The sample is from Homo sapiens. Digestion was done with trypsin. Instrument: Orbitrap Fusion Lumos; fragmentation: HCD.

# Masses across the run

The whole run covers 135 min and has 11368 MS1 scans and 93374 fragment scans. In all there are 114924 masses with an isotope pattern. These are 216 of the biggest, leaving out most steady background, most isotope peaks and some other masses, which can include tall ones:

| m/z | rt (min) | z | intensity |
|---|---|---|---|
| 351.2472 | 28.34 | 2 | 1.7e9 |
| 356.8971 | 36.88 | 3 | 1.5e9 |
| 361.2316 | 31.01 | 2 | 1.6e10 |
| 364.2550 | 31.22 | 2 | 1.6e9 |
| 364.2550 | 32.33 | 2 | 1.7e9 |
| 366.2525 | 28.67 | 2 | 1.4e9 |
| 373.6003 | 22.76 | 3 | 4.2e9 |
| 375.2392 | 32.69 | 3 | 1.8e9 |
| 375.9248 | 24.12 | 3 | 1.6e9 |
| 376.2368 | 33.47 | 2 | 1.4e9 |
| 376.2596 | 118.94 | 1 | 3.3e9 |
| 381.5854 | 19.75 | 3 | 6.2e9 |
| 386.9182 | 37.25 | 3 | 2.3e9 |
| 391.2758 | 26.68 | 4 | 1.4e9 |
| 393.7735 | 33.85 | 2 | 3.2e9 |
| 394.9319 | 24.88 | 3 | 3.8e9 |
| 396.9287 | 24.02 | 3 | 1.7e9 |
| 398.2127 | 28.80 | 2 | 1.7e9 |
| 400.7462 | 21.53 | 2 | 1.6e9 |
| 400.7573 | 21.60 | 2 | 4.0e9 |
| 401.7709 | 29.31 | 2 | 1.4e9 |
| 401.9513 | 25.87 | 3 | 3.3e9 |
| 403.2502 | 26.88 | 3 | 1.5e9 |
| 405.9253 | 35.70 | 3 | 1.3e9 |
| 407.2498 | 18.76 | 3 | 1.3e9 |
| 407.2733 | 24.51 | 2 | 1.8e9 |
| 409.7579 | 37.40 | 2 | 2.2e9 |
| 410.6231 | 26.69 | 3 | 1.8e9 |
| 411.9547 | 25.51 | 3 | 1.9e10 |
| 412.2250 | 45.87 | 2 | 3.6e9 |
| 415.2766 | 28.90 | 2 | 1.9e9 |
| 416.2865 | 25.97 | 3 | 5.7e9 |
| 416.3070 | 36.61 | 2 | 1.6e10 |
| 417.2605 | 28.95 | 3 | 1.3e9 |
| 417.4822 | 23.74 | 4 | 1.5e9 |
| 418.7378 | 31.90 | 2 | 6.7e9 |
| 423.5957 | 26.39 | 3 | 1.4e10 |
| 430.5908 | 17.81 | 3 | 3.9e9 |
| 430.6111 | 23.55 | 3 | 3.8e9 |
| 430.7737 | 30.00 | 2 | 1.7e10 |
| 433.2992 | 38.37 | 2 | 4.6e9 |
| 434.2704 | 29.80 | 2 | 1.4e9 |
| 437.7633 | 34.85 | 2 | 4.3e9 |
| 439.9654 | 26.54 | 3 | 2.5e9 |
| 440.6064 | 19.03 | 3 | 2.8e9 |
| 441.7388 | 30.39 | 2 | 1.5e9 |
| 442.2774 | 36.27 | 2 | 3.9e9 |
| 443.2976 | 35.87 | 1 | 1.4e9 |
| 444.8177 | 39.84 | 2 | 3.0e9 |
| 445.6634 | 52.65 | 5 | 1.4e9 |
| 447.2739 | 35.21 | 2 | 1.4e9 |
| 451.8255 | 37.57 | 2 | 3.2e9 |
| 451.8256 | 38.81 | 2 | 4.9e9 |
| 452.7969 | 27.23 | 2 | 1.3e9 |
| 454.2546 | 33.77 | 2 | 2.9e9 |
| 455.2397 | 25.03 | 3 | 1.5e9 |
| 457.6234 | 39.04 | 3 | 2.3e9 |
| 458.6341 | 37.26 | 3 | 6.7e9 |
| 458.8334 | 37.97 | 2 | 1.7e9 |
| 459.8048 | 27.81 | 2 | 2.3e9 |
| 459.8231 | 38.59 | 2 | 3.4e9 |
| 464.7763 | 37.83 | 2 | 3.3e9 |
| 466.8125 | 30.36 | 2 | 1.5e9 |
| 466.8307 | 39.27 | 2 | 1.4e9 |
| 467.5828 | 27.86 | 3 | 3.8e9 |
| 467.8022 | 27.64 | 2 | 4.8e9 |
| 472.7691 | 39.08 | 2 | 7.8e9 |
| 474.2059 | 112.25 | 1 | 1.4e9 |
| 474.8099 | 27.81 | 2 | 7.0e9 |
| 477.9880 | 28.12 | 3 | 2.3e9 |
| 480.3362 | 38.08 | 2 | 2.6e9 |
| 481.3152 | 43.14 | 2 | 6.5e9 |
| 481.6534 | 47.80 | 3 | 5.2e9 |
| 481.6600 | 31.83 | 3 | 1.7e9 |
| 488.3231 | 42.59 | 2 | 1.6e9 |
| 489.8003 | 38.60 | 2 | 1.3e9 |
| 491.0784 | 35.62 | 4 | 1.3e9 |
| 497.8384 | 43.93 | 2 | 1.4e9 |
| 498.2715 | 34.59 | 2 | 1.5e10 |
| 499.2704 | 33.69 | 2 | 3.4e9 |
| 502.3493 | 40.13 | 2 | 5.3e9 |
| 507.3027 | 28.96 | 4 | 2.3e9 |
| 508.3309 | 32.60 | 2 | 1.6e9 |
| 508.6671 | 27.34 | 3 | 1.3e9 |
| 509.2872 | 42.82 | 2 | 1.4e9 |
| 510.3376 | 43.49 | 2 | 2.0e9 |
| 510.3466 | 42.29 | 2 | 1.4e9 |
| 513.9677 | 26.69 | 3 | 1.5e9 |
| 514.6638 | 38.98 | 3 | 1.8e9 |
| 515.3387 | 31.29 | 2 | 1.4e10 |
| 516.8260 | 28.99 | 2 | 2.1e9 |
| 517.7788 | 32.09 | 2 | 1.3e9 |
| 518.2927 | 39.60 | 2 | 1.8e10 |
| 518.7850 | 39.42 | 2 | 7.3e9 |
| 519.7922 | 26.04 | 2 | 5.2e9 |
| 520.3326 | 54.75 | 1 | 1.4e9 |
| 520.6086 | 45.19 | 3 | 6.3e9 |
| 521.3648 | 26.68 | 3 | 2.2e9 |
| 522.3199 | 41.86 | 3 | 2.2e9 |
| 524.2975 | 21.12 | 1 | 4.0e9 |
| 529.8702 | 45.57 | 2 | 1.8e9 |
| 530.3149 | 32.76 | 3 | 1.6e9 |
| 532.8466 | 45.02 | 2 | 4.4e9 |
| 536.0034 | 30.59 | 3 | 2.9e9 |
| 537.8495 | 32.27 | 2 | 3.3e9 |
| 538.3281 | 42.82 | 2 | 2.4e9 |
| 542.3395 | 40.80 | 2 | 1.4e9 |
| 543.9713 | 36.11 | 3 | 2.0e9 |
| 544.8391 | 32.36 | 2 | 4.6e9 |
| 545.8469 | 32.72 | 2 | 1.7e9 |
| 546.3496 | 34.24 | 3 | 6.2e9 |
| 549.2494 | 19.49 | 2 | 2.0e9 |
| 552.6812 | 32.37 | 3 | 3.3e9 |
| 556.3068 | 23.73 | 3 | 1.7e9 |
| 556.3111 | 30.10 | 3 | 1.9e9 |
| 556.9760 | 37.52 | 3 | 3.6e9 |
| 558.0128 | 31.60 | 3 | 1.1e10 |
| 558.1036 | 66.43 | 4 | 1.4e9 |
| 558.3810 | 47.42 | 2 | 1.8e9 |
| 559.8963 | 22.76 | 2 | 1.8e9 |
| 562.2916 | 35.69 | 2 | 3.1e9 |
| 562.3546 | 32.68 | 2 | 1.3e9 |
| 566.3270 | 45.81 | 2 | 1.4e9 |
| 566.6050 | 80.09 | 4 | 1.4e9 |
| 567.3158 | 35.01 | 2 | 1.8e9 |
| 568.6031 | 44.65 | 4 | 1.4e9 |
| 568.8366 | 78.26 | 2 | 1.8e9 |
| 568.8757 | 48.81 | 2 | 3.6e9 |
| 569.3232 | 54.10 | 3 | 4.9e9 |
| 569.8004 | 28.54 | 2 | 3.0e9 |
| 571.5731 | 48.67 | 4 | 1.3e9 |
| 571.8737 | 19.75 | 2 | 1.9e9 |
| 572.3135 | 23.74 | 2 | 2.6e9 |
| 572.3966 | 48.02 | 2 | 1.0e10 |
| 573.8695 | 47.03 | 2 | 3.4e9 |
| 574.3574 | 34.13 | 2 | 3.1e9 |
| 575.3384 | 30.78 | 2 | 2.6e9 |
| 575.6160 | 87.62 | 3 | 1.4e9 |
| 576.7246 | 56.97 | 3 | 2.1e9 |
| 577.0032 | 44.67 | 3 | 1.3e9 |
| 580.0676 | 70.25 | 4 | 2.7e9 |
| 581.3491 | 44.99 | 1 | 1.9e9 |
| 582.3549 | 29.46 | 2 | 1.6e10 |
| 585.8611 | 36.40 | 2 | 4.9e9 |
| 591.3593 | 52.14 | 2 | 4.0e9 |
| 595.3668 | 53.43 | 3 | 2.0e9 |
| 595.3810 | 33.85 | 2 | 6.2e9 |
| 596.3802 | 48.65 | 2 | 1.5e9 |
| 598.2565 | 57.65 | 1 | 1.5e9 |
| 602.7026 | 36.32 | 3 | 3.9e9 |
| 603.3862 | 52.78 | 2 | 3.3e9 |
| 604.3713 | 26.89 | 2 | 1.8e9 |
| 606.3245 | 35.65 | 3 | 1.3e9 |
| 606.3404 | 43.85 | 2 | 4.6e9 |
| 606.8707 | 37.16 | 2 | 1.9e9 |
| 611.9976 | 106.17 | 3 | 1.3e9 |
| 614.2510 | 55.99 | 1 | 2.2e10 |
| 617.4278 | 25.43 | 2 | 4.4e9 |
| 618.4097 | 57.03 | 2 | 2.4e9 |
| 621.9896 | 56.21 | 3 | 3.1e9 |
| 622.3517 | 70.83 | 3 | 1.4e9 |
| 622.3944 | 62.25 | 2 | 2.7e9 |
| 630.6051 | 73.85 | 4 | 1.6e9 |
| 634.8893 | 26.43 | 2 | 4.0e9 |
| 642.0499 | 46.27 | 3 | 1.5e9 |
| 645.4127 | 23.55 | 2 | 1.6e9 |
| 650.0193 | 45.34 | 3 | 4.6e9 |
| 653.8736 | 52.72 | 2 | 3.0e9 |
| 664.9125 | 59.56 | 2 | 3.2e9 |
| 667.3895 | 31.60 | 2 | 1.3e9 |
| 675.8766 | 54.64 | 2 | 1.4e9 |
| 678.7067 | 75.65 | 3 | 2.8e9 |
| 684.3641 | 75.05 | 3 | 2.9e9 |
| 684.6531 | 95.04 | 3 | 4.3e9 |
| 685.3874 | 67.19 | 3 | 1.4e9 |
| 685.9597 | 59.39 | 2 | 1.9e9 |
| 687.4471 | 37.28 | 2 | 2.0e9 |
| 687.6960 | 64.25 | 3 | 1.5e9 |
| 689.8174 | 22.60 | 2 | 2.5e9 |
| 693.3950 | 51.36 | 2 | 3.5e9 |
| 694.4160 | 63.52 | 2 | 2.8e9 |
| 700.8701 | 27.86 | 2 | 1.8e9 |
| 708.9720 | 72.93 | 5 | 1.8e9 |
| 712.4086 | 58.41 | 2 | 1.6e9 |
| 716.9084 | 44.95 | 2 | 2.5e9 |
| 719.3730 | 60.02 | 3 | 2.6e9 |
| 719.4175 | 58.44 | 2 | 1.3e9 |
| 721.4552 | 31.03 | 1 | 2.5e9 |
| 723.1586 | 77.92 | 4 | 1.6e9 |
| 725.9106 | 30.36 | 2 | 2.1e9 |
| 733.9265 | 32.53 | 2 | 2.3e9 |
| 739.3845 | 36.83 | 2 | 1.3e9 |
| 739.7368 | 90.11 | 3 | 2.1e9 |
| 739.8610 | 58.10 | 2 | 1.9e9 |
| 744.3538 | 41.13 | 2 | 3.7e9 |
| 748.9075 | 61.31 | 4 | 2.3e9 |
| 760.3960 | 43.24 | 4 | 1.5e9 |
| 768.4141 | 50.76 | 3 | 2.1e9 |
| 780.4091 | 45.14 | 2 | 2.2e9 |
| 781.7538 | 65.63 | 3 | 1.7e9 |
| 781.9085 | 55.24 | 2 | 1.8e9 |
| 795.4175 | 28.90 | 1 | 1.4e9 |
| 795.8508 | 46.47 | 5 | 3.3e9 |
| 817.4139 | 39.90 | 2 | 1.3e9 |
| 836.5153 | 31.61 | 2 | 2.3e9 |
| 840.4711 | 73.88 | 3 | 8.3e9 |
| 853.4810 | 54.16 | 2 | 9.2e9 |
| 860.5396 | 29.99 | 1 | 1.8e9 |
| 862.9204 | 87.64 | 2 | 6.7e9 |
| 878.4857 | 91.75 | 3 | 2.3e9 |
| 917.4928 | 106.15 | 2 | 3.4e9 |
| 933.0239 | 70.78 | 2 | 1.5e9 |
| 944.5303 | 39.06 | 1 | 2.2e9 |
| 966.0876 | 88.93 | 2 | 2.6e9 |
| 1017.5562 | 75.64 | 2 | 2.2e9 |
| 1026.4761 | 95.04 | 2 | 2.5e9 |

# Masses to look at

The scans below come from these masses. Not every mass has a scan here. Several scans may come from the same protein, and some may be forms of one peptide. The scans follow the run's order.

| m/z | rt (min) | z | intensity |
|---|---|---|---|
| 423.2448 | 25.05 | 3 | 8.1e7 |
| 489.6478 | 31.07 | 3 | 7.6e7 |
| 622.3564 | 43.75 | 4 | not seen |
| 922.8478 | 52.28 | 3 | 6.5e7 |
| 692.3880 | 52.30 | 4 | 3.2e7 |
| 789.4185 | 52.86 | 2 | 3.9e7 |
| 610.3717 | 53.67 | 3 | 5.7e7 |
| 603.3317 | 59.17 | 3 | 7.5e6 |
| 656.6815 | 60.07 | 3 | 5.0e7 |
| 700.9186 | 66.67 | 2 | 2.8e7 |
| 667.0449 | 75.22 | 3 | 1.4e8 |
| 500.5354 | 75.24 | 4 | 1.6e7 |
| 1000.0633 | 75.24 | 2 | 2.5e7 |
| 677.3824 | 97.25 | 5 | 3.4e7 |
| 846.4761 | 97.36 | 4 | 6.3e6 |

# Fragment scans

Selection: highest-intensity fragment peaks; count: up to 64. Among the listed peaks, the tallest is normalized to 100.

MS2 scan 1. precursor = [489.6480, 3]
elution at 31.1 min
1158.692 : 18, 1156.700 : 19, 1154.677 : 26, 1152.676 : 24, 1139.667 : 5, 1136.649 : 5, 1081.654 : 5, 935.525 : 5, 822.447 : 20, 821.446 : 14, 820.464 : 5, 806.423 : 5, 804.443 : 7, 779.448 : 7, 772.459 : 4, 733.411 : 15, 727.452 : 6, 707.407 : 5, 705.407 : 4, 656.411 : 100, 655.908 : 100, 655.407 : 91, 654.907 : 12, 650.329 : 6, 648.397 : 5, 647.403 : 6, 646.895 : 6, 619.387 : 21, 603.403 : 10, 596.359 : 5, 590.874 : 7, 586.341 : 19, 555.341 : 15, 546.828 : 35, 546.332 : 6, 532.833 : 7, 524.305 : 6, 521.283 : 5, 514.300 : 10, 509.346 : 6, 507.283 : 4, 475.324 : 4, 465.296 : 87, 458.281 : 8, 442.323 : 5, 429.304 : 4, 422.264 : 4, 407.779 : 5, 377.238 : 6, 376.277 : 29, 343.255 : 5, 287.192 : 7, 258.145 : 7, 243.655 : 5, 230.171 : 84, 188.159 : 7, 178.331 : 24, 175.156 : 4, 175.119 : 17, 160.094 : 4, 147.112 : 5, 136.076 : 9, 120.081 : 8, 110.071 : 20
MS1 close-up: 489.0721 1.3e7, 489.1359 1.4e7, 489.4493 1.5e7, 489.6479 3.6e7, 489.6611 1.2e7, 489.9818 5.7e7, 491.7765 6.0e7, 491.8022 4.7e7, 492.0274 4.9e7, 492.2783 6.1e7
Peak identities: intact tag 230.17, y(1) 376.28, y(3) 603.40, imm Y 136.08, y(6)++ 590.87, b(1) 287.19, y(5)++ 509.35, b(6)++ 546.33, a(2) 422.26, b(3) 507.28
Matches: {"[+229.1629]-GYGK[+229.1629]INK[+229.1629]": "fairly high"}
From: Large ribosomal subunit protein uL30 (RPL7, P18124)

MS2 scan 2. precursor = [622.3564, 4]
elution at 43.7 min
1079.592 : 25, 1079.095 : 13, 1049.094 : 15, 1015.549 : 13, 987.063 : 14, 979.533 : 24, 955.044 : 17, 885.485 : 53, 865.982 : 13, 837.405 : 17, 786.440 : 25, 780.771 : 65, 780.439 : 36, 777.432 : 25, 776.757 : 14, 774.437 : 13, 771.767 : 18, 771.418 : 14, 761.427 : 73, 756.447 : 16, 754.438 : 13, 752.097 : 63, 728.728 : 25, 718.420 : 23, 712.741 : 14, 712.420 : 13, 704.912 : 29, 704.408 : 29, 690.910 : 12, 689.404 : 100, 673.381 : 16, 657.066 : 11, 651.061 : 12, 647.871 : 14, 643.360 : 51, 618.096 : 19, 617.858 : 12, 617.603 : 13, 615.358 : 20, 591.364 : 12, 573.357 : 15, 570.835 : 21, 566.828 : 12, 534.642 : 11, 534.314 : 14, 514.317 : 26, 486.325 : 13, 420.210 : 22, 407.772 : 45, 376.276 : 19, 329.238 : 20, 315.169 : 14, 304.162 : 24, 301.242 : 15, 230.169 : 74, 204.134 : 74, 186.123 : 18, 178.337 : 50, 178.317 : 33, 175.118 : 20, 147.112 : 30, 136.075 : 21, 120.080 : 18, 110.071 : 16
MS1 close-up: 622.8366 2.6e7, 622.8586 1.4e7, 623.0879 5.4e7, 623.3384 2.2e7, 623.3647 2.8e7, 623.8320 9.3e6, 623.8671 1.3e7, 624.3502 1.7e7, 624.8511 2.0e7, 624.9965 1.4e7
Peak identities: none made
Matches: no peptide assigned

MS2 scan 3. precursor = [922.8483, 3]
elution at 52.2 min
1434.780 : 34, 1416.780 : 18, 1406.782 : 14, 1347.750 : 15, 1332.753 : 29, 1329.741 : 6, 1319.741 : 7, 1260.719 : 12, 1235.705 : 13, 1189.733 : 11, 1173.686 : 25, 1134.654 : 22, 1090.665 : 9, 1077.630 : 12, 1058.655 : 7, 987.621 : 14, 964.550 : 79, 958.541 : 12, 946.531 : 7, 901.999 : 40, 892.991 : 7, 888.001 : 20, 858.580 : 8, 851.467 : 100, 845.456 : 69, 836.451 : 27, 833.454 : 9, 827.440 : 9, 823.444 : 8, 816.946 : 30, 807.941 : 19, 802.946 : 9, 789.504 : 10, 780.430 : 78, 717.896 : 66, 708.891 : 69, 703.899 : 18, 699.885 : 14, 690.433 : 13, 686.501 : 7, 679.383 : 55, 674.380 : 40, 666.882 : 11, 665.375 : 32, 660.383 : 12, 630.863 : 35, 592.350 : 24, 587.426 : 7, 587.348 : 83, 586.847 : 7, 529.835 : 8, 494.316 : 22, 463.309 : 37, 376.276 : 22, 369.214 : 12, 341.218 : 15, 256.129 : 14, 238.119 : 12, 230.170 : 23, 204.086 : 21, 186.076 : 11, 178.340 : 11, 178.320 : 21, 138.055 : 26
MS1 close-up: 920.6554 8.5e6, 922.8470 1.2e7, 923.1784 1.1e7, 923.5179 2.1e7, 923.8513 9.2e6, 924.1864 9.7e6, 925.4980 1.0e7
Peak identities: y(6) 851.47, b(7)++ 587.35, y(7) 964.55, y(5) 780.43, b(10)-H2O++ 708.89, b(13)++ 845.46, b(10)++ 717.90, y(4) 679.38, b(9)++ 674.38, b(14)++ 902.00, y(2) 463.31, b(8)++ 630.86, b(10) 1434.78, b(9)-H2O++ 665.38, b(12)++ 816.95, y(11) 1332.75, b(13)-H2O++ 836.45, b(7) 1173.69, y(3) 592.35, intact tag 230.17, b(5)++ 494.32, y(9) 1134.65, y(1) 376.28, b(12)-H2O++ 807.94, b(10)-H2O 1416.78, b(9) 1347.75, b(5) 987.62, a(10) 1406.78, internal PTG 256.13, y(10) 1235.71, internal PTG-H2O 238.12, y(8) 1077.63, internal PTGI 369.21, b(15)++ 958.54, b(8) 1260.72, y(11)++ 666.88, y(6)-H2O 833.45, b(6)++ 529.84, b(4) 858.58, b(2) 686.50, b(1) 587.43, b(6) 1058.66, b(14)-H2O++ 892.99, b(9)-H2O 1329.74
Matches: {"[+229.1629]-K[+229.1629]VTAEADSSSPTGILATSESK[+229.1629]": "high"}
From: Shootin-1 (SHTN1, A0MZ66)

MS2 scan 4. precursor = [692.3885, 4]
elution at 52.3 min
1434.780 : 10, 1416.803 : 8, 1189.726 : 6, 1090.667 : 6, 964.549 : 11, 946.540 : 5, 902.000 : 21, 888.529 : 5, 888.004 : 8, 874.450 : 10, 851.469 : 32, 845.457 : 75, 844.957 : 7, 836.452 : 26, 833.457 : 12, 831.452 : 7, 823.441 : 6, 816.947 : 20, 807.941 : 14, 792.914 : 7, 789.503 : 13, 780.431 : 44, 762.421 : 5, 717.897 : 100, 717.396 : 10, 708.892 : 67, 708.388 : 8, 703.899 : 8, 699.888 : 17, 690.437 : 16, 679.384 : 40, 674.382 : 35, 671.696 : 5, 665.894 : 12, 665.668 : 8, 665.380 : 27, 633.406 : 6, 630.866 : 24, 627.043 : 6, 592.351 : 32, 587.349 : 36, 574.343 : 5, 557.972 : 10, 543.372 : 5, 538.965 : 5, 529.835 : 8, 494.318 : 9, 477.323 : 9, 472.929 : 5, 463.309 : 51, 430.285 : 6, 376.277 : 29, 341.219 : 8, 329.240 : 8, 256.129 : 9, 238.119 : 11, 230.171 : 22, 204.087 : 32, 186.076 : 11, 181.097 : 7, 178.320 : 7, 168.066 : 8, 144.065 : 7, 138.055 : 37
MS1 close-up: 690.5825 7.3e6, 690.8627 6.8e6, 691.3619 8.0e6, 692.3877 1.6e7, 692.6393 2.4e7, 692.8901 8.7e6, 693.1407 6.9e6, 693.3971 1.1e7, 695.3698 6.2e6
Same neutral mass as scan 3, at another charge and at about the same time. The peaks in common include scan 3's b(14)++, y(1), y(2), y(3), y(4), y(5), y(6) and y(7).
Peak identities: b(10)++ 717.90, b(13)++ 845.46, b(10)-H2O++ 708.89, y(2) 463.31, y(5) 780.43, y(4) 679.38, b(7)++ 587.35, b(9)++ 674.38, y(6) 851.47, y(3) 592.35, y(1) 376.28, b(9)-H2O++ 665.38, b(13)-H2O++ 836.45, b(8)++ 630.87, intact tag 230.17, b(14)++ 902.00, b(12)++ 816.95, b(12)-H2O++ 807.94, y(6)-H2O 833.46, internal PTG-H2O 238.12, y(7) 964.55, b(10) 1434.78, b(5)++ 494.32, internal PTG 256.13, b(6)++ 529.84, y(7)-H2O 946.54, y(5)-H2O 762.42, y(3)-H2O 574.34
Matches: {"[+229.1629]-K[+229.1629]VTAEADSSSPTGILATSESK[+229.1629]": "high"}
From: Shootin-1 (SHTN1, A0MZ66)

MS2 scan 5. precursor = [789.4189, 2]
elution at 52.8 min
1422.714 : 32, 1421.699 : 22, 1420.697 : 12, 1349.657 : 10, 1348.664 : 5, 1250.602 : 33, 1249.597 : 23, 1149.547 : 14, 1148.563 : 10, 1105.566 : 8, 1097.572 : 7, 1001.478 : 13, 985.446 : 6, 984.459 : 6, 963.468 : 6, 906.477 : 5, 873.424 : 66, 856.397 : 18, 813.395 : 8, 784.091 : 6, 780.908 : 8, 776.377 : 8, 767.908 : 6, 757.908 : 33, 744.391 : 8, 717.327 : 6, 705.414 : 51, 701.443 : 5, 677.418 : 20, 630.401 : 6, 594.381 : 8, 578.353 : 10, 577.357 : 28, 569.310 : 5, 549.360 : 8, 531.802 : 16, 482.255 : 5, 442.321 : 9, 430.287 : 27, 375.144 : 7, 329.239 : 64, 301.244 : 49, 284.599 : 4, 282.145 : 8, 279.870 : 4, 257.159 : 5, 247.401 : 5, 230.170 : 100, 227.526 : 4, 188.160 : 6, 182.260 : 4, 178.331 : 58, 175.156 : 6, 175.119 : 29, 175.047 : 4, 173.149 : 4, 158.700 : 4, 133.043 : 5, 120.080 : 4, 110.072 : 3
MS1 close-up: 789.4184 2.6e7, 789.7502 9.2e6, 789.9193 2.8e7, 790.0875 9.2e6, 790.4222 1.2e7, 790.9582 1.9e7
Peak identities: intact tag 230.17, y(8) 873.42, b(1) 329.24, b(4) 705.41, a(1) 301.24, y(11) M+1 1250.60, y(1) 175.12, b(3) 577.36, b(2) 430.29, y(11) 1249.60, a(4) 677.42, y(8)-NH3 856.40, y(9) 1001.48, y(10) 1148.56, prec-NH3++ 780.91, y(7) 776.38, a(3) 549.36, internal PPS 282.15, y(3)-NH3 375.14, y(9)-NH3 984.46, imm C(cam) 133.04, imm F 120.08
Matches: {"[+229.1629]-VTFQPPSSIGC[+57.0215]R": "high"}
From: Shootin-1 (SHTN1, A0MZ66)

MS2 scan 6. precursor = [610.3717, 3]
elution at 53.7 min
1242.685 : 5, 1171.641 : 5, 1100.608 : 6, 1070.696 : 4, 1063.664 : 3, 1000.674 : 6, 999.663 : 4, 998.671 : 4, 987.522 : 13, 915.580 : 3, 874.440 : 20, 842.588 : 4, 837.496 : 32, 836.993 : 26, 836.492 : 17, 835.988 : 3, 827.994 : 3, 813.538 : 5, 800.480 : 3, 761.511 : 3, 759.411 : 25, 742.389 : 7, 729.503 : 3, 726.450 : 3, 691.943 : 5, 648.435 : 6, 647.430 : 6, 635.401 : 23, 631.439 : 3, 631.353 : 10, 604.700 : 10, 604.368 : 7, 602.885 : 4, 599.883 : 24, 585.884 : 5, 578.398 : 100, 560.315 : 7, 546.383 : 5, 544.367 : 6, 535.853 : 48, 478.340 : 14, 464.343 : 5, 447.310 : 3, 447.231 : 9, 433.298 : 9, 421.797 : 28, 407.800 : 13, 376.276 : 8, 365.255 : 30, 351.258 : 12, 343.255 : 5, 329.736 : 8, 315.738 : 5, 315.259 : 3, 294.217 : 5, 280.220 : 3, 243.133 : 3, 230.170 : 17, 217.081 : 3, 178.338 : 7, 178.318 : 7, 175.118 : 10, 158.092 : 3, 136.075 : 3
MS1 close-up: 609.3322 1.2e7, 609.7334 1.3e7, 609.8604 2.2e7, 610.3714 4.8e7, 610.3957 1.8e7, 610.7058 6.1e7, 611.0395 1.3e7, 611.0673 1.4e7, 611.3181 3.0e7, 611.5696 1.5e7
Peak identities: b(6)++ 535.85, b(3)++ 365.26, b(4)++ 421.80, y(7) 759.41, b(7)++ 599.88, b(8)++ 635.40, y(8) 874.44, intact tag 230.17, b(5)++ 478.34, y(9) 987.52, prec-NH3+++ 604.70, y(1) 175.12, y(6) 631.35, y(4) 447.23, b(2)++ 329.74, y(5) 560.32, y(7)-NH3 742.39, prec-H2O+++ 604.37, y(10) 1100.61, b(9)++ 691.94, y(12) 1242.69, b(1)++ 294.22, y(11) 1171.64, b(4) 842.59, b(6) 1070.70, b(10)-H2O++ 726.45, y(1)-NH3 158.09, b(3) 729.50, b(12)++ 827.99
Matches: {"[+229.1629]-K[+229.1629]AALLDQALSNAR": "high"}
From: Isoform 2 of Microtubule-actin cross-linking factor 1, isoforms 1/2/3/4/5 (MACF1, Q9UPN3-2) (or a close relative)

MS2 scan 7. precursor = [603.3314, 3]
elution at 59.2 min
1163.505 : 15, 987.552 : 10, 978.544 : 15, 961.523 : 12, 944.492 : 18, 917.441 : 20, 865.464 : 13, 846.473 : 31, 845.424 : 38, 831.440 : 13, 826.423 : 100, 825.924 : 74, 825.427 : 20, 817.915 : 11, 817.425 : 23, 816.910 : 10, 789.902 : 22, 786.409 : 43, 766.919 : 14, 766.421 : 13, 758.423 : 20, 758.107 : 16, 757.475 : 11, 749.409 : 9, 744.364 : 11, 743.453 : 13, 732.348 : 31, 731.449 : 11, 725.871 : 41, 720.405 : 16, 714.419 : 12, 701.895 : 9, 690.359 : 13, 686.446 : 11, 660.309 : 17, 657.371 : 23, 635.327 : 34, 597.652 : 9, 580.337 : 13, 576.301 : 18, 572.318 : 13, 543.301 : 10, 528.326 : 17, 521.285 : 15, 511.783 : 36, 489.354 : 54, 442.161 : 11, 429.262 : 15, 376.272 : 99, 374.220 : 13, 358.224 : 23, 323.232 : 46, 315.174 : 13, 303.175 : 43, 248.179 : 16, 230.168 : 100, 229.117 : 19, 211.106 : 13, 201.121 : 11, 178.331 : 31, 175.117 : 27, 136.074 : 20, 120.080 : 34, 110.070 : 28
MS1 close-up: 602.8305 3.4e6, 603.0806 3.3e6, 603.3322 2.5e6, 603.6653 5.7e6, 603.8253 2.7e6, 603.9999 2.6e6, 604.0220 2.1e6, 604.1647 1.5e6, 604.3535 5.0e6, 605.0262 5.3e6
Peak identities: intact tag 230.17, y(1) 376.27, y(2) 489.35, y(3)++ 323.23, b(5) 786.41, y(10)++ 725.87, y(6)++ 511.78, b(1) 358.22, b(4) 657.37, b(6) 917.44, y(7)++ 576.30, b(3) 528.33, b(9)++ 660.31, b(8) 1163.51, b(2) 429.26, y(9)++ 690.36, y(4)-NH3 743.45, prec-NH3+++ 597.65
Matches: {"[+229.1629]-QAVEEMMDRIK[+229.1629]": "high"}
From: Shootin-1 (SHTN1, A0MZ66)

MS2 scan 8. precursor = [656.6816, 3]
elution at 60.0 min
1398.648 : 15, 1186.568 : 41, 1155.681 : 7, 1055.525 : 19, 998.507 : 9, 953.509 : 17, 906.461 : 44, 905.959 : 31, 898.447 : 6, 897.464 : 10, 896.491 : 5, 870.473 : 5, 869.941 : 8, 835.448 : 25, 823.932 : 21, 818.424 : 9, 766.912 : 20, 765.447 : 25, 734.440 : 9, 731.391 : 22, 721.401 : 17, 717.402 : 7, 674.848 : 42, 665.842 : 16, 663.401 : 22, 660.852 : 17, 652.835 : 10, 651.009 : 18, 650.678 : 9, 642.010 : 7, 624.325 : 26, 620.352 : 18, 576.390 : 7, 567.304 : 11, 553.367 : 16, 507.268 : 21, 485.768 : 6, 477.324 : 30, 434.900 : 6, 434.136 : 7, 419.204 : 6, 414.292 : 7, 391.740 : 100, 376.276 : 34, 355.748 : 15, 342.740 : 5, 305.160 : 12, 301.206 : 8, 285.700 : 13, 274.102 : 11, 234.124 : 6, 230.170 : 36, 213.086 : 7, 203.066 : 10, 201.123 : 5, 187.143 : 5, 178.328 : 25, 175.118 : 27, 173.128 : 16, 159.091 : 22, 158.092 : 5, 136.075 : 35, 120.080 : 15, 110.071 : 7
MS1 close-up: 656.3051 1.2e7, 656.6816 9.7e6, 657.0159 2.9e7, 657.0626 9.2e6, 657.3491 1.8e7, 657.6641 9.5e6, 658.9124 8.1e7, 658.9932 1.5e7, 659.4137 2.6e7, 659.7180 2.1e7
Peak identities: b(5)++ 391.74, b(10)++ 674.85, y(10) 1186.57, intact tag 230.17, imm Y 136.08, y(1) 175.12, b(9)++ 624.33, b(5)-NH3 765.45, y(7) 835.45, b(11)++ 731.39, b(13)++ 823.93, y(4) 507.27, b(12)++ 766.91, y(9) 1055.53, prec-NH3+++ 651.01, y(5) 620.35, b(7)-NH3 953.51, y(6) 721.40, b(10)-H2O++ 665.84, b(3)-NH3 553.37, imm F 120.08, y(12) 1398.65, b(3)++ 285.70, y(2)-NH3 305.16, b(8)++ 567.30, b(14)++ 897.46, y(7)-NH3 818.42, y(8) 998.51, prec-H2O+++ 650.68, b(1) 301.21, b(2) 414.29, internal PD 213.09, b(7)++ 485.77, y(3)-NH3 419.20, y(1)-NH3 158.09, b(6)-NH3 896.49
Matches: {"[+229.1629]-ALRPDMGYNTLANFR": "high"}
From: Serine/threonine-protein kinase Nek7 (NEK7, Q8TDX7)

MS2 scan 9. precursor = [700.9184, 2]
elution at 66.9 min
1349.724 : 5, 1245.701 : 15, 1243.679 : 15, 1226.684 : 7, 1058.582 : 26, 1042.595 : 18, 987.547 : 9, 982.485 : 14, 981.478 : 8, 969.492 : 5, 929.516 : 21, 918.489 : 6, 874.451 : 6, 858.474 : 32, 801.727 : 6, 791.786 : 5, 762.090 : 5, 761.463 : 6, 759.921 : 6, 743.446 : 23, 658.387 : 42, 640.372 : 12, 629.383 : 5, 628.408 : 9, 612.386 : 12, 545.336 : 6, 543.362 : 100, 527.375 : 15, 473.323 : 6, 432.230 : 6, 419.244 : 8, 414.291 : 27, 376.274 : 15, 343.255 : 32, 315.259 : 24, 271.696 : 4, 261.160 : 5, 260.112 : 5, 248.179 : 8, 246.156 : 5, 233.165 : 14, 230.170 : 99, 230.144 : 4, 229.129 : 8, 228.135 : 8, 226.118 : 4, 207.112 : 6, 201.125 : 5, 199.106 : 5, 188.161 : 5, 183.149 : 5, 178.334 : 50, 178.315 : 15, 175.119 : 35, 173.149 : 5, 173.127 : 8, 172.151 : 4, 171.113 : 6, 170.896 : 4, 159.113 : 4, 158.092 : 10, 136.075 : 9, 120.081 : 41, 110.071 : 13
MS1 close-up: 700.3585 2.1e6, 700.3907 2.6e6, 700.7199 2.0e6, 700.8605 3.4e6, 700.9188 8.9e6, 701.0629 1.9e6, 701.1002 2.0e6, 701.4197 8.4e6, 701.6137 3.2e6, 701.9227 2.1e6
Peak identities: y(5) 543.36, intact tag 230.17, y(6) 658.39, y(1) 175.12, b(6) 858.47, b(1) 343.26, b(2) 414.29, y(10) 1058.58, a(1) 315.26, b(5) 743.45, b(7) 929.52, b(8) 1042.60, b(3) 527.38, y(1)-NH3 158.09, y(9) 987.55, y(2)-NH3 229.13, y(8) 874.45, y(2) 246.16
Matches: {"[+229.1629]-IALTDN[+0.9840]ALIAR": "high"}
From: Large ribosomal subunit protein uL30 (RPL7, P18124)

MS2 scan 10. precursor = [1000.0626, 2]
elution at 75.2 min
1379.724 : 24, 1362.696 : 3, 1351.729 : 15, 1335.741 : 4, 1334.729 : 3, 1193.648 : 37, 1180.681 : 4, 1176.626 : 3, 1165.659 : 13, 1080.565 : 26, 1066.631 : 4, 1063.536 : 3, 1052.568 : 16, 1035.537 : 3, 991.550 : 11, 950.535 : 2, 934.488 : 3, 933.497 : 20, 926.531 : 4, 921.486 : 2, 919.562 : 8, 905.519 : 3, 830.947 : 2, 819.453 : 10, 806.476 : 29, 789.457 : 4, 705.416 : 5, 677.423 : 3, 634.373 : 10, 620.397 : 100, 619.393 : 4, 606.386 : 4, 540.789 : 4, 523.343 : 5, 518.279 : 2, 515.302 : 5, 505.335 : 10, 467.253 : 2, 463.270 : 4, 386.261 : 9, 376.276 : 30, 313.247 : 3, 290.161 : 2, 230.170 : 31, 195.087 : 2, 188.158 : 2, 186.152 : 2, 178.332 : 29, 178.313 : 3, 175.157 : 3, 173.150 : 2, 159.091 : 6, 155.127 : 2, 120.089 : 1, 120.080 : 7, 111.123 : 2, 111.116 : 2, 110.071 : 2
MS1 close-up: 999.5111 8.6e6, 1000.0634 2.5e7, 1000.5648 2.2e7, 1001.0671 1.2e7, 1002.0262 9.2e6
Peak identities: y(3) 620.40, b(8) 1193.65, intact tag 230.17, y(1) 376.28, y(4) 806.48, b(7) 1080.57, b(9) 1379.72, b(6) 933.50, a(7) 1052.57, a(9) 1351.73, a(8) 1165.66, prec-NH3++ 991.55, b(2) 505.34, b(5) 819.45, b(3) 634.37, y(5) 919.56, imm F 120.08, imm W 159.09, y(2) 523.34, b(4) 705.42, b(7)++ 540.79, y(7) 1180.68, a(3) 606.39, y(6) 1066.63, y(11)++ 926.53, y(4)-NH3 789.46, b(9)-NH3 1362.70, b(8)-NH3 1176.63, b(7)-NH3 1063.54, b(6)++ 467.25
Matches: {"FK[+229.1629]EANNFLWPFK[+229.1629]": "high"}
From: Large ribosomal subunit protein uL30 (RPL7, P18124)

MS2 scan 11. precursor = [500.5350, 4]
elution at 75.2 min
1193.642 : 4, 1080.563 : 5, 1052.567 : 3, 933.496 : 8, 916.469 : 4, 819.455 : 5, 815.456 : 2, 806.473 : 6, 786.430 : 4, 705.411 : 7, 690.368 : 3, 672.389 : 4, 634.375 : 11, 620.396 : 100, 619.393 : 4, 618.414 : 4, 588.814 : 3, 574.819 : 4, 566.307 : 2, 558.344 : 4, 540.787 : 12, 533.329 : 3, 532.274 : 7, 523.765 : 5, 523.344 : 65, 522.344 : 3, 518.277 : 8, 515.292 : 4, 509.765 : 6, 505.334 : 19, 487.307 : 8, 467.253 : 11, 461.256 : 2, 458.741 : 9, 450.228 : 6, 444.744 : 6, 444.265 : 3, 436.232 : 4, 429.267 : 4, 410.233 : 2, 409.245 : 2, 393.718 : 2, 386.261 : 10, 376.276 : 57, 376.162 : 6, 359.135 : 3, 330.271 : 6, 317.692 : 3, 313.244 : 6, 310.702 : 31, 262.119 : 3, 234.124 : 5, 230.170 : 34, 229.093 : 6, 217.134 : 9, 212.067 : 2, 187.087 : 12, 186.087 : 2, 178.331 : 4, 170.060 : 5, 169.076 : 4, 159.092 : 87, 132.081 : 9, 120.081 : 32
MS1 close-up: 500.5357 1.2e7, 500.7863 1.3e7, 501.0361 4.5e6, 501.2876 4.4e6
The same neutral mass as scan 10, at another charge and at about the same time. Recurring here: that scan's b(6)++, b(7), b(7)++, b(8), y(1), y(2), y(3) and y(4).
Peak identities: y(3) 620.40, imm W 159.09, y(2) 523.34, y(1) 376.28, intact tag 230.17, imm F 120.08, y(3)++ 310.70, b(2) 505.33, b(7)++ 540.79, b(6)++ 467.25, b(3) 634.38, b(6)-NH3++ 458.74, b(6) 933.50, internal K[+229.1629]E 487.31, b(7)-NH3++ 532.27, b(4) 705.41, internal NN 229.09, y(4) 806.47, internal NNF 376.16, b(5) 819.46, b(7) 1080.56, internal NF-CO 234.12, internal K[+229.1629]EA 558.34, b(6)-NH3 916.47, b(8) 1193.64, internal K[+229.1629]EAN 672.39, a(7) 1052.57, internal NF 262.12, b(9)++ 690.37, b(8)-NH3++ 588.81, b(3)++ 317.69, b(5)++ 410.23, internal AN 186.09
Matches: {"FK[+229.1629]EANNFLWPFK[+229.1629]": "high"}
From: Large ribosomal subunit protein uL30 (RPL7, P18124)

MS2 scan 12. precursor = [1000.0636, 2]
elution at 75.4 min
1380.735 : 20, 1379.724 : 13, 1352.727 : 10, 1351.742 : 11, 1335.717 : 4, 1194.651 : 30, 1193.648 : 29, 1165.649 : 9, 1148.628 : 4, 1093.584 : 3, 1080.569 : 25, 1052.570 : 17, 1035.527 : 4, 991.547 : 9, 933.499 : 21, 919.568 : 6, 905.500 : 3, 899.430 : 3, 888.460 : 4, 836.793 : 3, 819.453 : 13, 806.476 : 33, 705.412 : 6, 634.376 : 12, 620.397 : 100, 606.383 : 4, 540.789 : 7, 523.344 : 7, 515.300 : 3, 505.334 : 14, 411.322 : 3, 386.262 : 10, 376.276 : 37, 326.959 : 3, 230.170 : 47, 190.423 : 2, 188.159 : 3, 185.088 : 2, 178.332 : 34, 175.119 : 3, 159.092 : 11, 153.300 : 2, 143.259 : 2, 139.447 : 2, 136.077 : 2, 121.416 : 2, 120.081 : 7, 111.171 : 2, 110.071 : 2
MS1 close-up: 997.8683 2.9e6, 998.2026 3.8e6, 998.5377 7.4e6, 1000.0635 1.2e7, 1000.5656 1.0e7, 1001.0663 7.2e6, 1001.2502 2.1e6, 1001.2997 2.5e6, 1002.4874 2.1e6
Same neutral mass as scan 11, in a different charge state and at about the same time. Shared peaks include that scan's b(6), b(7), b(7)++, b(8), y(1), y(2), y(3) and y(4).
Peak identities: y(3) 620.40, intact tag 230.17, y(1) 376.28, y(4) 806.48, b(8) M+1 1194.65, b(8) 1193.65, b(7) 1080.57, b(6) 933.50, b(9) M+1 1380.74, a(7) 1052.57, b(2) 505.33, b(5) 819.45, b(9) 1379.72, b(3) 634.38, imm W 159.09, a(9) 1351.74, a(8) 1165.65, prec-NH3++ 991.55, imm F 120.08, b(7)++ 540.79, y(2) 523.34, b(4) 705.41, y(5) 919.57, a(3) 606.38, a(6) 905.50
Matches: {"FK[+229.1629]EANNFLWPFK[+229.1629]": "high"}
From: Large ribosomal subunit protein uL30 (RPL7, P18124)

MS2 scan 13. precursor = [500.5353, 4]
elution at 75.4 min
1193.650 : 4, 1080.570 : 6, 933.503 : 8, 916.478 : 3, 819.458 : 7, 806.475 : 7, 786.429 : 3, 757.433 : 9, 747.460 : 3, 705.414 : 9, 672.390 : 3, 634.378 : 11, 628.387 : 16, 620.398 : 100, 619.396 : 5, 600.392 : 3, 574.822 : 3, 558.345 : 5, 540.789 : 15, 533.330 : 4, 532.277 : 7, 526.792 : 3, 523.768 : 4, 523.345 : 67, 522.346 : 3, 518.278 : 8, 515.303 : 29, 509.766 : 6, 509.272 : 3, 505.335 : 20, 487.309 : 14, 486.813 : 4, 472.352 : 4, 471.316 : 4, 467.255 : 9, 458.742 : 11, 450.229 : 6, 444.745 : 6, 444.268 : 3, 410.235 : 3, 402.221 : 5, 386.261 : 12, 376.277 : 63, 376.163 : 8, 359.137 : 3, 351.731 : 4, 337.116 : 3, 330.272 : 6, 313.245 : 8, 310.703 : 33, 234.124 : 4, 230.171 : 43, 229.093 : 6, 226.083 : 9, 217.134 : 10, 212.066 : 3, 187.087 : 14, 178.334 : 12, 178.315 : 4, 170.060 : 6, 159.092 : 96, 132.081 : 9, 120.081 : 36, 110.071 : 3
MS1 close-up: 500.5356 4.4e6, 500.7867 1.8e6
The same neutral mass as scan 12, in a different charge state and at about the same time. Recurring here: that scan's b(6), b(7), b(7)++, b(8), y(1), y(2), y(3) and y(4).
Peak identities: y(3) 620.40, imm W 159.09, y(2) 523.35, y(1) 376.28, intact tag 230.17, imm F 120.08, y(3)++ 310.70, b(2) 505.34, b(7)++ 540.79, internal K[+229.1629]E 487.31, b(3) 634.38, b(6)-NH3++ 458.74, b(6)++ 467.26, b(4) 705.41, b(6) 933.50, internal NNF 376.16, y(4) 806.48, b(5) 819.46, b(7)-NH3++ 532.28, internal NN 229.09, b(7) 1080.57, internal K[+229.1629]EA 558.35, b(8) 1193.65, internal K[+229.1629]EAN 672.39, b(6)-NH3 916.48, b(5)++ 410.24
Matches: {"FK[+229.1629]EANNFLWPFK[+229.1629]": "high"}
From: Large ribosomal subunit protein uL30 (RPL7, P18124)

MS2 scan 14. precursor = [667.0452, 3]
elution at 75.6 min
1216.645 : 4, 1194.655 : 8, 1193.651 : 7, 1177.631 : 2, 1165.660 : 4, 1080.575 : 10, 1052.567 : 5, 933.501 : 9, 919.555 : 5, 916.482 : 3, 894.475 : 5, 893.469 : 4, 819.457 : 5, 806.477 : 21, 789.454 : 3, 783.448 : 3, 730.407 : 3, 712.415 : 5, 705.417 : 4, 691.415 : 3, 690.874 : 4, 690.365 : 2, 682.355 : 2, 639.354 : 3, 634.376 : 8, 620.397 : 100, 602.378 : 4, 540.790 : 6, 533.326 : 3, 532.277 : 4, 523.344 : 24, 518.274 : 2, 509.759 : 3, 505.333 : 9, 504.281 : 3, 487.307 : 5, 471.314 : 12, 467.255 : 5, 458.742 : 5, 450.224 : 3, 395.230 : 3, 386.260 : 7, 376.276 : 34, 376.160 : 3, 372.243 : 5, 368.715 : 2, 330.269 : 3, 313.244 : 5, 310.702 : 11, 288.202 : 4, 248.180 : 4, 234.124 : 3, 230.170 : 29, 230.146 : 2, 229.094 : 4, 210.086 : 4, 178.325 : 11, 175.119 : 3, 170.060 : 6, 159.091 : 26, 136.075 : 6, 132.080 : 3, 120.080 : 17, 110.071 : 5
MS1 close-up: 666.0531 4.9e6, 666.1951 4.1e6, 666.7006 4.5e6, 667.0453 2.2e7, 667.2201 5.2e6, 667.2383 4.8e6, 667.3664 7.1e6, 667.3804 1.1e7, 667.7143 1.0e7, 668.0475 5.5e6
Same neutral mass as scan 12, in a different charge state and at about the same time. Shared peaks include scan 12's b(7), b(7)++, b(8), y(1), y(2), y(3), y(4) and y(5).
Peak identities: y(3) 620.40, y(1) 376.28, intact tag 230.17, imm W 159.09, y(2) 523.34, y(4) 806.48, imm F 120.08, y(3)++ 310.70, b(7) 1080.58, b(6) 933.50, b(2) 505.33, b(3) 634.38, b(8) M+1 1194.66, b(8) 1193.65, b(7)++ 540.79, b(5) 819.46, internal K[+229.1629]E 487.31, b(6)-NH3++ 458.74, b(6)++ 467.26, a(7) 1052.57, y(5) 919.56, b(4) 705.42, b(7)-NH3++ 532.28, internal NN 229.09, a(8) 1165.66, y(8)-NH3++ 639.35, internal NNF 376.16, y(4)-NH3++ 395.23, y(4)-NH3 789.45, b(9)++ 690.37
Matches: {"FK[+229.1629]EANNFLWPFK[+229.1629]": "high"}
From: Large ribosomal subunit protein uL30 (RPL7, P18124)

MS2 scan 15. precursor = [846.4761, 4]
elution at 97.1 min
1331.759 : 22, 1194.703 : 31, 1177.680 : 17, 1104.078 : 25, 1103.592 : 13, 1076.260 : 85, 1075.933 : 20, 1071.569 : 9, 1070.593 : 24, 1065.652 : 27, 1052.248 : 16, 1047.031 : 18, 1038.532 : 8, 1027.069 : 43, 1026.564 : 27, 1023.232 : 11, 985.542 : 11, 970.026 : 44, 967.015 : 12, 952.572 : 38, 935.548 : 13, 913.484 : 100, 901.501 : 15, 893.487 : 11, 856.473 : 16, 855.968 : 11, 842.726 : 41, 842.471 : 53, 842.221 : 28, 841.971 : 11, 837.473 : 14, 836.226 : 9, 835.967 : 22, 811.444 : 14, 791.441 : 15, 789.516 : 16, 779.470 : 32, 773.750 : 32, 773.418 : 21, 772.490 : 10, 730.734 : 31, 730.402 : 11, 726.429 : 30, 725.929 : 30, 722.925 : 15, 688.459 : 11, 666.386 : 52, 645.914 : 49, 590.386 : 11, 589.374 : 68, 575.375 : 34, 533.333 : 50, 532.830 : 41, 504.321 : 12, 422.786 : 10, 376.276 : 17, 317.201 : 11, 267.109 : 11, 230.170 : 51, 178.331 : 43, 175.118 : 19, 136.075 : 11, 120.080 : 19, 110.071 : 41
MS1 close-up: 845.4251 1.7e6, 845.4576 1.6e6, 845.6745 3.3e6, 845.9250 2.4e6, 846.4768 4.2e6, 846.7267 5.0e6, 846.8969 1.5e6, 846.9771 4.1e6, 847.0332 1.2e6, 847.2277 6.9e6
Peak identities: b(12)++ 913.48, b(7)++ 589.37, prec-NH3++++ M+1 842.47, y(9)++ 666.39, intact tag 230.17, y(7)++ 533.33, b(8)++ 645.91, b(13)++ 970.03, b(14)++ M+1 1027.07, prec-NH3++++ M+2 842.73, b(6)++ 532.83, imm H 110.07, y(6) 952.57, y(11)++ 779.47, y(17)+++ 773.75, y(8) 1194.70, b(9)++ M+1 726.43, b(9)++ 725.93, prec-NH3++++ 842.22, b(14)++ 1026.56, y(7) 1065.65, y(9) 1331.76, b(16)+++ 773.42, y(1) 175.12, y(15)++ 1047.03, y(8)-NH3 1177.68, b(11)++ M+1 856.47, y(5) 789.52, y(10)++ 722.93, b(10)++ 791.44, y(13)++ 901.50, y(6)-NH3 935.55, y(16)++ 1103.59, y(14)++ 967.02, b(5)++ 504.32, b(1) 317.20, y(4) 688.46, b(15)+++ 730.40, internal HE 267.11, imm Y 136.08, b(11)++ 855.97, prec-H2O++++ 841.97, b(4)++ 422.79, y(5)-NH3 772.49, y(15)-NH3++ 1038.53
Matches: {"[+229.1629]-SLGK[+229.1629]YGIIC[+57.0215]MEDLIHEIYTVGK[+229.1629]R": "high"}
From: Large ribosomal subunit protein uL30 (RPL7, P18124)

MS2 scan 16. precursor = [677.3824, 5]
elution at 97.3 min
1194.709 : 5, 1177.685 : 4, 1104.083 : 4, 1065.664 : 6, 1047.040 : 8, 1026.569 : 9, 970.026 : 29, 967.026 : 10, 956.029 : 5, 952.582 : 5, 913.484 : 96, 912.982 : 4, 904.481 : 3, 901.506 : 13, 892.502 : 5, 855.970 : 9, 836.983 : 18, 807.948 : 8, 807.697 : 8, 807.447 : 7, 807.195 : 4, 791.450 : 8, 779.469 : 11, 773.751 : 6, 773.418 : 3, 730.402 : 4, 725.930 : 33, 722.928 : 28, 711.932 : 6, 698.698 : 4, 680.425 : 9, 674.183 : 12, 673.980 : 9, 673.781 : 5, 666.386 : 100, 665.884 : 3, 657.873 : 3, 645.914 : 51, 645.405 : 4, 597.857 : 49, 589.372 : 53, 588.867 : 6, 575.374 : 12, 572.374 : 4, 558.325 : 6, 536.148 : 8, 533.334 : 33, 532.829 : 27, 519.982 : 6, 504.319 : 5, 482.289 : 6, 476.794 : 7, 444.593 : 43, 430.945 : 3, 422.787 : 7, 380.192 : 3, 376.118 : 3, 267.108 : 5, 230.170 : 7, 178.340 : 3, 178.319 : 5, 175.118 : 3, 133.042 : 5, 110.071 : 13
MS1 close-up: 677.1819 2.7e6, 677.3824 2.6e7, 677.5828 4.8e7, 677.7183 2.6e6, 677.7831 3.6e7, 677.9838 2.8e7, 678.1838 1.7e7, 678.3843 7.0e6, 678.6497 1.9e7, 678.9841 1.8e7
The same neutral mass as scan 15, at another charge and at about the same time. Recurring here: that scan's y(8), y(9)++, y(10)++, y(11)++, y(13)++, y(14)++, y(15)++ and y(17)+++.
Peak identities: y(9)++ 666.39, b(12)++ 913.48, b(7)++ 589.37, b(8)++ 645.91, y(8)++ 597.86, y(9)+++ 444.59, y(7)++ 533.33, b(9)++ 725.93, b(13)++ 970.03, y(10)++ 722.93, b(6)++ 532.83, y(12)++ 836.98, imm H 110.07, y(13)++ 901.51, prec-NH3^5 M+1 674.18, y(11)++ 779.47, y(14)++ 967.03, b(11)++ 855.97, b(14)++ 1026.57, prec-NH3^5 673.98, y(15)++ 1047.04, internal C[+57.0215]MED 536.15, b(10)++ 791.45, b(4)++ 422.79, y(6)++ 476.79, intact tag 230.17, y(7) 1065.66, y(11)+++ 519.98, y(12)+++ 558.33, y(17)+++ 773.75, y(10)+++ 482.29, y(8) 1194.71, internal HE 267.11, y(6) 952.58, b(5)++ 504.32, prec-H2O^5 673.78, y(13)-H2O++ 892.50, imm C(cam) 133.04, y(3)-NH3 572.37, b(15)+++ 730.40, y(8)-NH3 1177.69, internal MED 376.12, b(16)+++ 773.42, y(9)-NH3++ 657.87, y(1) 175.12, internal IHE 380.19, b(12)-H2O++ 904.48
Matches: {"[+229.1629]-SLGK[+229.1629]YGIIC[+57.0215]MEDLIHEIYTVGK[+229.1629]R": "high"}
From: Large ribosomal subunit protein uL30 (RPL7, P18124)

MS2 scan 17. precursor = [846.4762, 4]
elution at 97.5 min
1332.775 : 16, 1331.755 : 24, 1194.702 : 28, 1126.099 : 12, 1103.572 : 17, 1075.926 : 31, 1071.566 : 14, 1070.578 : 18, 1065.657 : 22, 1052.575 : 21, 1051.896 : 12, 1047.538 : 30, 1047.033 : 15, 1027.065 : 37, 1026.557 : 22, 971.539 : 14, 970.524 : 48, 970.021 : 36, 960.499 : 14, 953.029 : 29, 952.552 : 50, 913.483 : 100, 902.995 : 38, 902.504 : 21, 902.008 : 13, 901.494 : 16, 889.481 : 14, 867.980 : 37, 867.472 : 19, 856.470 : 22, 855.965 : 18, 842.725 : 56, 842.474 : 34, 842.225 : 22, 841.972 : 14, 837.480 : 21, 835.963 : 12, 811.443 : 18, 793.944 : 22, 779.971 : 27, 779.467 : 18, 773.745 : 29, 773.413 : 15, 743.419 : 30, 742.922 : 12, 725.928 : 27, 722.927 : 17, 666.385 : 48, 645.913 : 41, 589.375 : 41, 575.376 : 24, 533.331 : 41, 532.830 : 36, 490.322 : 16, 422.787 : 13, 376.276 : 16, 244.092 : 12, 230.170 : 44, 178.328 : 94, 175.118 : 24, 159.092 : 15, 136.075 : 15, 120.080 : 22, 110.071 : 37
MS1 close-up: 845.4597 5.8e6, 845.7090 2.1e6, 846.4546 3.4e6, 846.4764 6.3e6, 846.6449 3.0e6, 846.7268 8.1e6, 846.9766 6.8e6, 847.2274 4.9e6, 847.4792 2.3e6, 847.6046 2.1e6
Same neutral mass as scan 16, in a different charge state and at about the same time. Recurring here: that scan's y(7)++, y(8), y(9)++, y(10)++, y(11)++, y(13)++, y(15)++ and y(17)+++.
Peak identities: b(12)++ 913.48, prec-NH3++++ M+2 842.73, y(9)++ 666.39, b(13)++ M+1 970.52, intact tag 230.17, b(8)++ 645.91, y(7)++ 533.33, b(7)++ 589.38, imm H 110.07, b(14)++ M+1 1027.07, b(13)++ 970.02, b(6)++ 532.83, prec-NH3++++ M+1 842.47, y(15)++ M+1 1047.54, y(17)+++ 773.75, y(8) 1194.70, b(9)++ 725.93, y(11)++ M+1 779.97, y(1) 175.12, y(9) 1331.76, b(11)++ M+1 856.47, y(7) 1065.66, b(14)++ 1026.56, prec-NH3++++ 842.23, y(11)++ 779.47, b(11)++ 855.97, y(16)++ 1103.57, y(10)++ 722.93, y(13)++ 901.49, b(16)+++ 773.41, imm Y 136.08, y(15)++ 1047.03, prec-H2O++++ 841.97, b(4)++ 422.79
Matches: {"[+229.1629]-SLGK[+229.1629]YGIIC[+57.0215]MEDLIHEIYTVGK[+229.1629]R": "high"}
From: Large ribosomal subunit protein uL30 (RPL7, P18124)

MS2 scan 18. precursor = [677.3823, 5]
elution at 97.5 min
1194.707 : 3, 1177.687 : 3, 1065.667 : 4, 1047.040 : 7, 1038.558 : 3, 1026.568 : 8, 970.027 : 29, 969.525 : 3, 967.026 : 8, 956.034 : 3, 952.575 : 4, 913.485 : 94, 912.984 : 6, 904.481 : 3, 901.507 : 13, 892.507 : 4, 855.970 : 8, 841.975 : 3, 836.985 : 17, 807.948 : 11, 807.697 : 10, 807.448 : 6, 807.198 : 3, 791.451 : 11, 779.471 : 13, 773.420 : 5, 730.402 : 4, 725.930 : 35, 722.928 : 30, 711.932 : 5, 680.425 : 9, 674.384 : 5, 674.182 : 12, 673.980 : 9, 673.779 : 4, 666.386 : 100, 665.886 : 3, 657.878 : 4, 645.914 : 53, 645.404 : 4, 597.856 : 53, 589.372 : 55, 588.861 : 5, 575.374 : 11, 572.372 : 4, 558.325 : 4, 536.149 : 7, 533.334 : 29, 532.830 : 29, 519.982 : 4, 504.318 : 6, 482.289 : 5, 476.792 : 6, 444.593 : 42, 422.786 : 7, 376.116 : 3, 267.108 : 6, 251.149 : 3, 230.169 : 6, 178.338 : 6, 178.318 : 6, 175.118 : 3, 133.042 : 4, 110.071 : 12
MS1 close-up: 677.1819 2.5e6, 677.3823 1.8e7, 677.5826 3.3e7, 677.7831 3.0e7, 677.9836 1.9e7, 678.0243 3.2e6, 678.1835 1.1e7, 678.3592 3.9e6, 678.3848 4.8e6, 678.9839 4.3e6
The same neutral mass as scan 15, in a different charge state and at about the same time. The peaks in common include that scan's y(7)++, y(8), y(9)++, y(10)++, y(11)++, y(13)++, y(14)++ and y(15)++.
Peak identities: y(9)++ 666.39, b(12)++ 913.49, b(7)++ 589.37, b(8)++ 645.91, y(8)++ 597.86, y(9)+++ 444.59, b(9)++ 725.93, y(10)++ 722.93, y(7)++ 533.33, b(6)++ 532.83, b(13)++ 970.03, y(12)++ 836.99, y(13)++ 901.51, y(11)++ 779.47, imm H 110.07, prec-NH3^5 M+1 674.18, b(10)++ 791.45, prec-NH3^5 673.98, y(14)++ 967.03, b(11)++ 855.97, b(14)++ 1026.57, y(15)++ 1047.04, b(4)++ 422.79, internal C[+57.0215]MED 536.15, internal HE 267.11, b(5)++ 504.32, intact tag 230.17, y(6)++ 476.79, y(10)+++ 482.29, b(16)+++ 773.42, prec-NH3^5 M+2 674.38, prec-H2O^5 673.78, y(11)+++ 519.98, y(6) 952.58, b(15)+++ 730.40, imm C(cam) 133.04, y(12)+++ 558.33, y(7) 1065.67, y(13)-H2O++ 892.51, y(9)-NH3++ 657.88, y(3)-NH3 572.37, internal MED 376.12, y(8) 1194.71, b(12)-H2O++ 904.48, internal IH 251.15, y(1) 175.12, y(8)-NH3 1177.69
Matches: {"[+229.1629]-SLGK[+229.1629]YGIIC[+57.0215]MEDLIHEIYTVGK[+229.1629]R": "high"}
From: Large ribosomal subunit protein uL30 (RPL7, P18124)

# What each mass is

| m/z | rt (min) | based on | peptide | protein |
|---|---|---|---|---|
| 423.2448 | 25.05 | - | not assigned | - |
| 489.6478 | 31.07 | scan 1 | [+229.1629]-GYGK[+229.1629]INK[+229.1629] | RPL7 |
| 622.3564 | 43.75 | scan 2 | not assigned | - |
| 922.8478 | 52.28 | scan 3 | [+229.1629]-K[+229.1629]VTAEADSSSPTGILATSESK[+229.1629] | SHTN1 |
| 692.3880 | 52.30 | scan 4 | [+229.1629]-K[+229.1629]VTAEADSSSPTGILATSESK[+229.1629] | SHTN1 |
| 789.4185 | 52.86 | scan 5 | [+229.1629]-VTFQPPSSIGC[+57.0215]R | SHTN1 |
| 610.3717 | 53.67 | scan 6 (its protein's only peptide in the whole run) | [+229.1629]-K[+229.1629]AALLDQALSNAR | MACF1 (or a close relative) (rests on one peptide) |
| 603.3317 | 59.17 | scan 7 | [+229.1629]-QAVEEMMDRIK[+229.1629] | SHTN1 |
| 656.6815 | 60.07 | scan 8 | [+229.1629]-ALRPDMGYNTLANFR | NEK7 |
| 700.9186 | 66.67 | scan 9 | [+229.1629]-IALTDN[+0.9840]ALIAR | RPL7 |
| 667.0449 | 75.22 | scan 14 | FK[+229.1629]EANNFLWPFK[+229.1629] | RPL7 |
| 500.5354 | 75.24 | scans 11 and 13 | FK[+229.1629]EANNFLWPFK[+229.1629] | RPL7 |
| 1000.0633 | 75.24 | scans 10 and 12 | FK[+229.1629]EANNFLWPFK[+229.1629] | RPL7 |
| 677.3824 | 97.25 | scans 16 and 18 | [+229.1629]-SLGK[+229.1629]YGIIC[+57.0215]MEDLIHEIYTVGK[+229.1629]R | RPL7 |
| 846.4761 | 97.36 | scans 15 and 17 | [+229.1629]-SLGK[+229.1629]YGIIC[+57.0215]MEDLIHEIYTVGK[+229.1629]R | RPL7 |

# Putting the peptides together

- Scans 1, 9, 10, 11, 12, 13, 14, 15, 16, 17 and 18: 4 peptides of Large ribosomal subunit protein uL30 (RPL7, P18124). These scans cover residues 158-164 and 167-212 of its 248 residues.
- Scans 3, 4, 5 and 7: 3 peptides of Shootin-1 (SHTN1, A0MZ66). These scans cover residues 408-418, 485-505 and 555-566 of its 631 residues.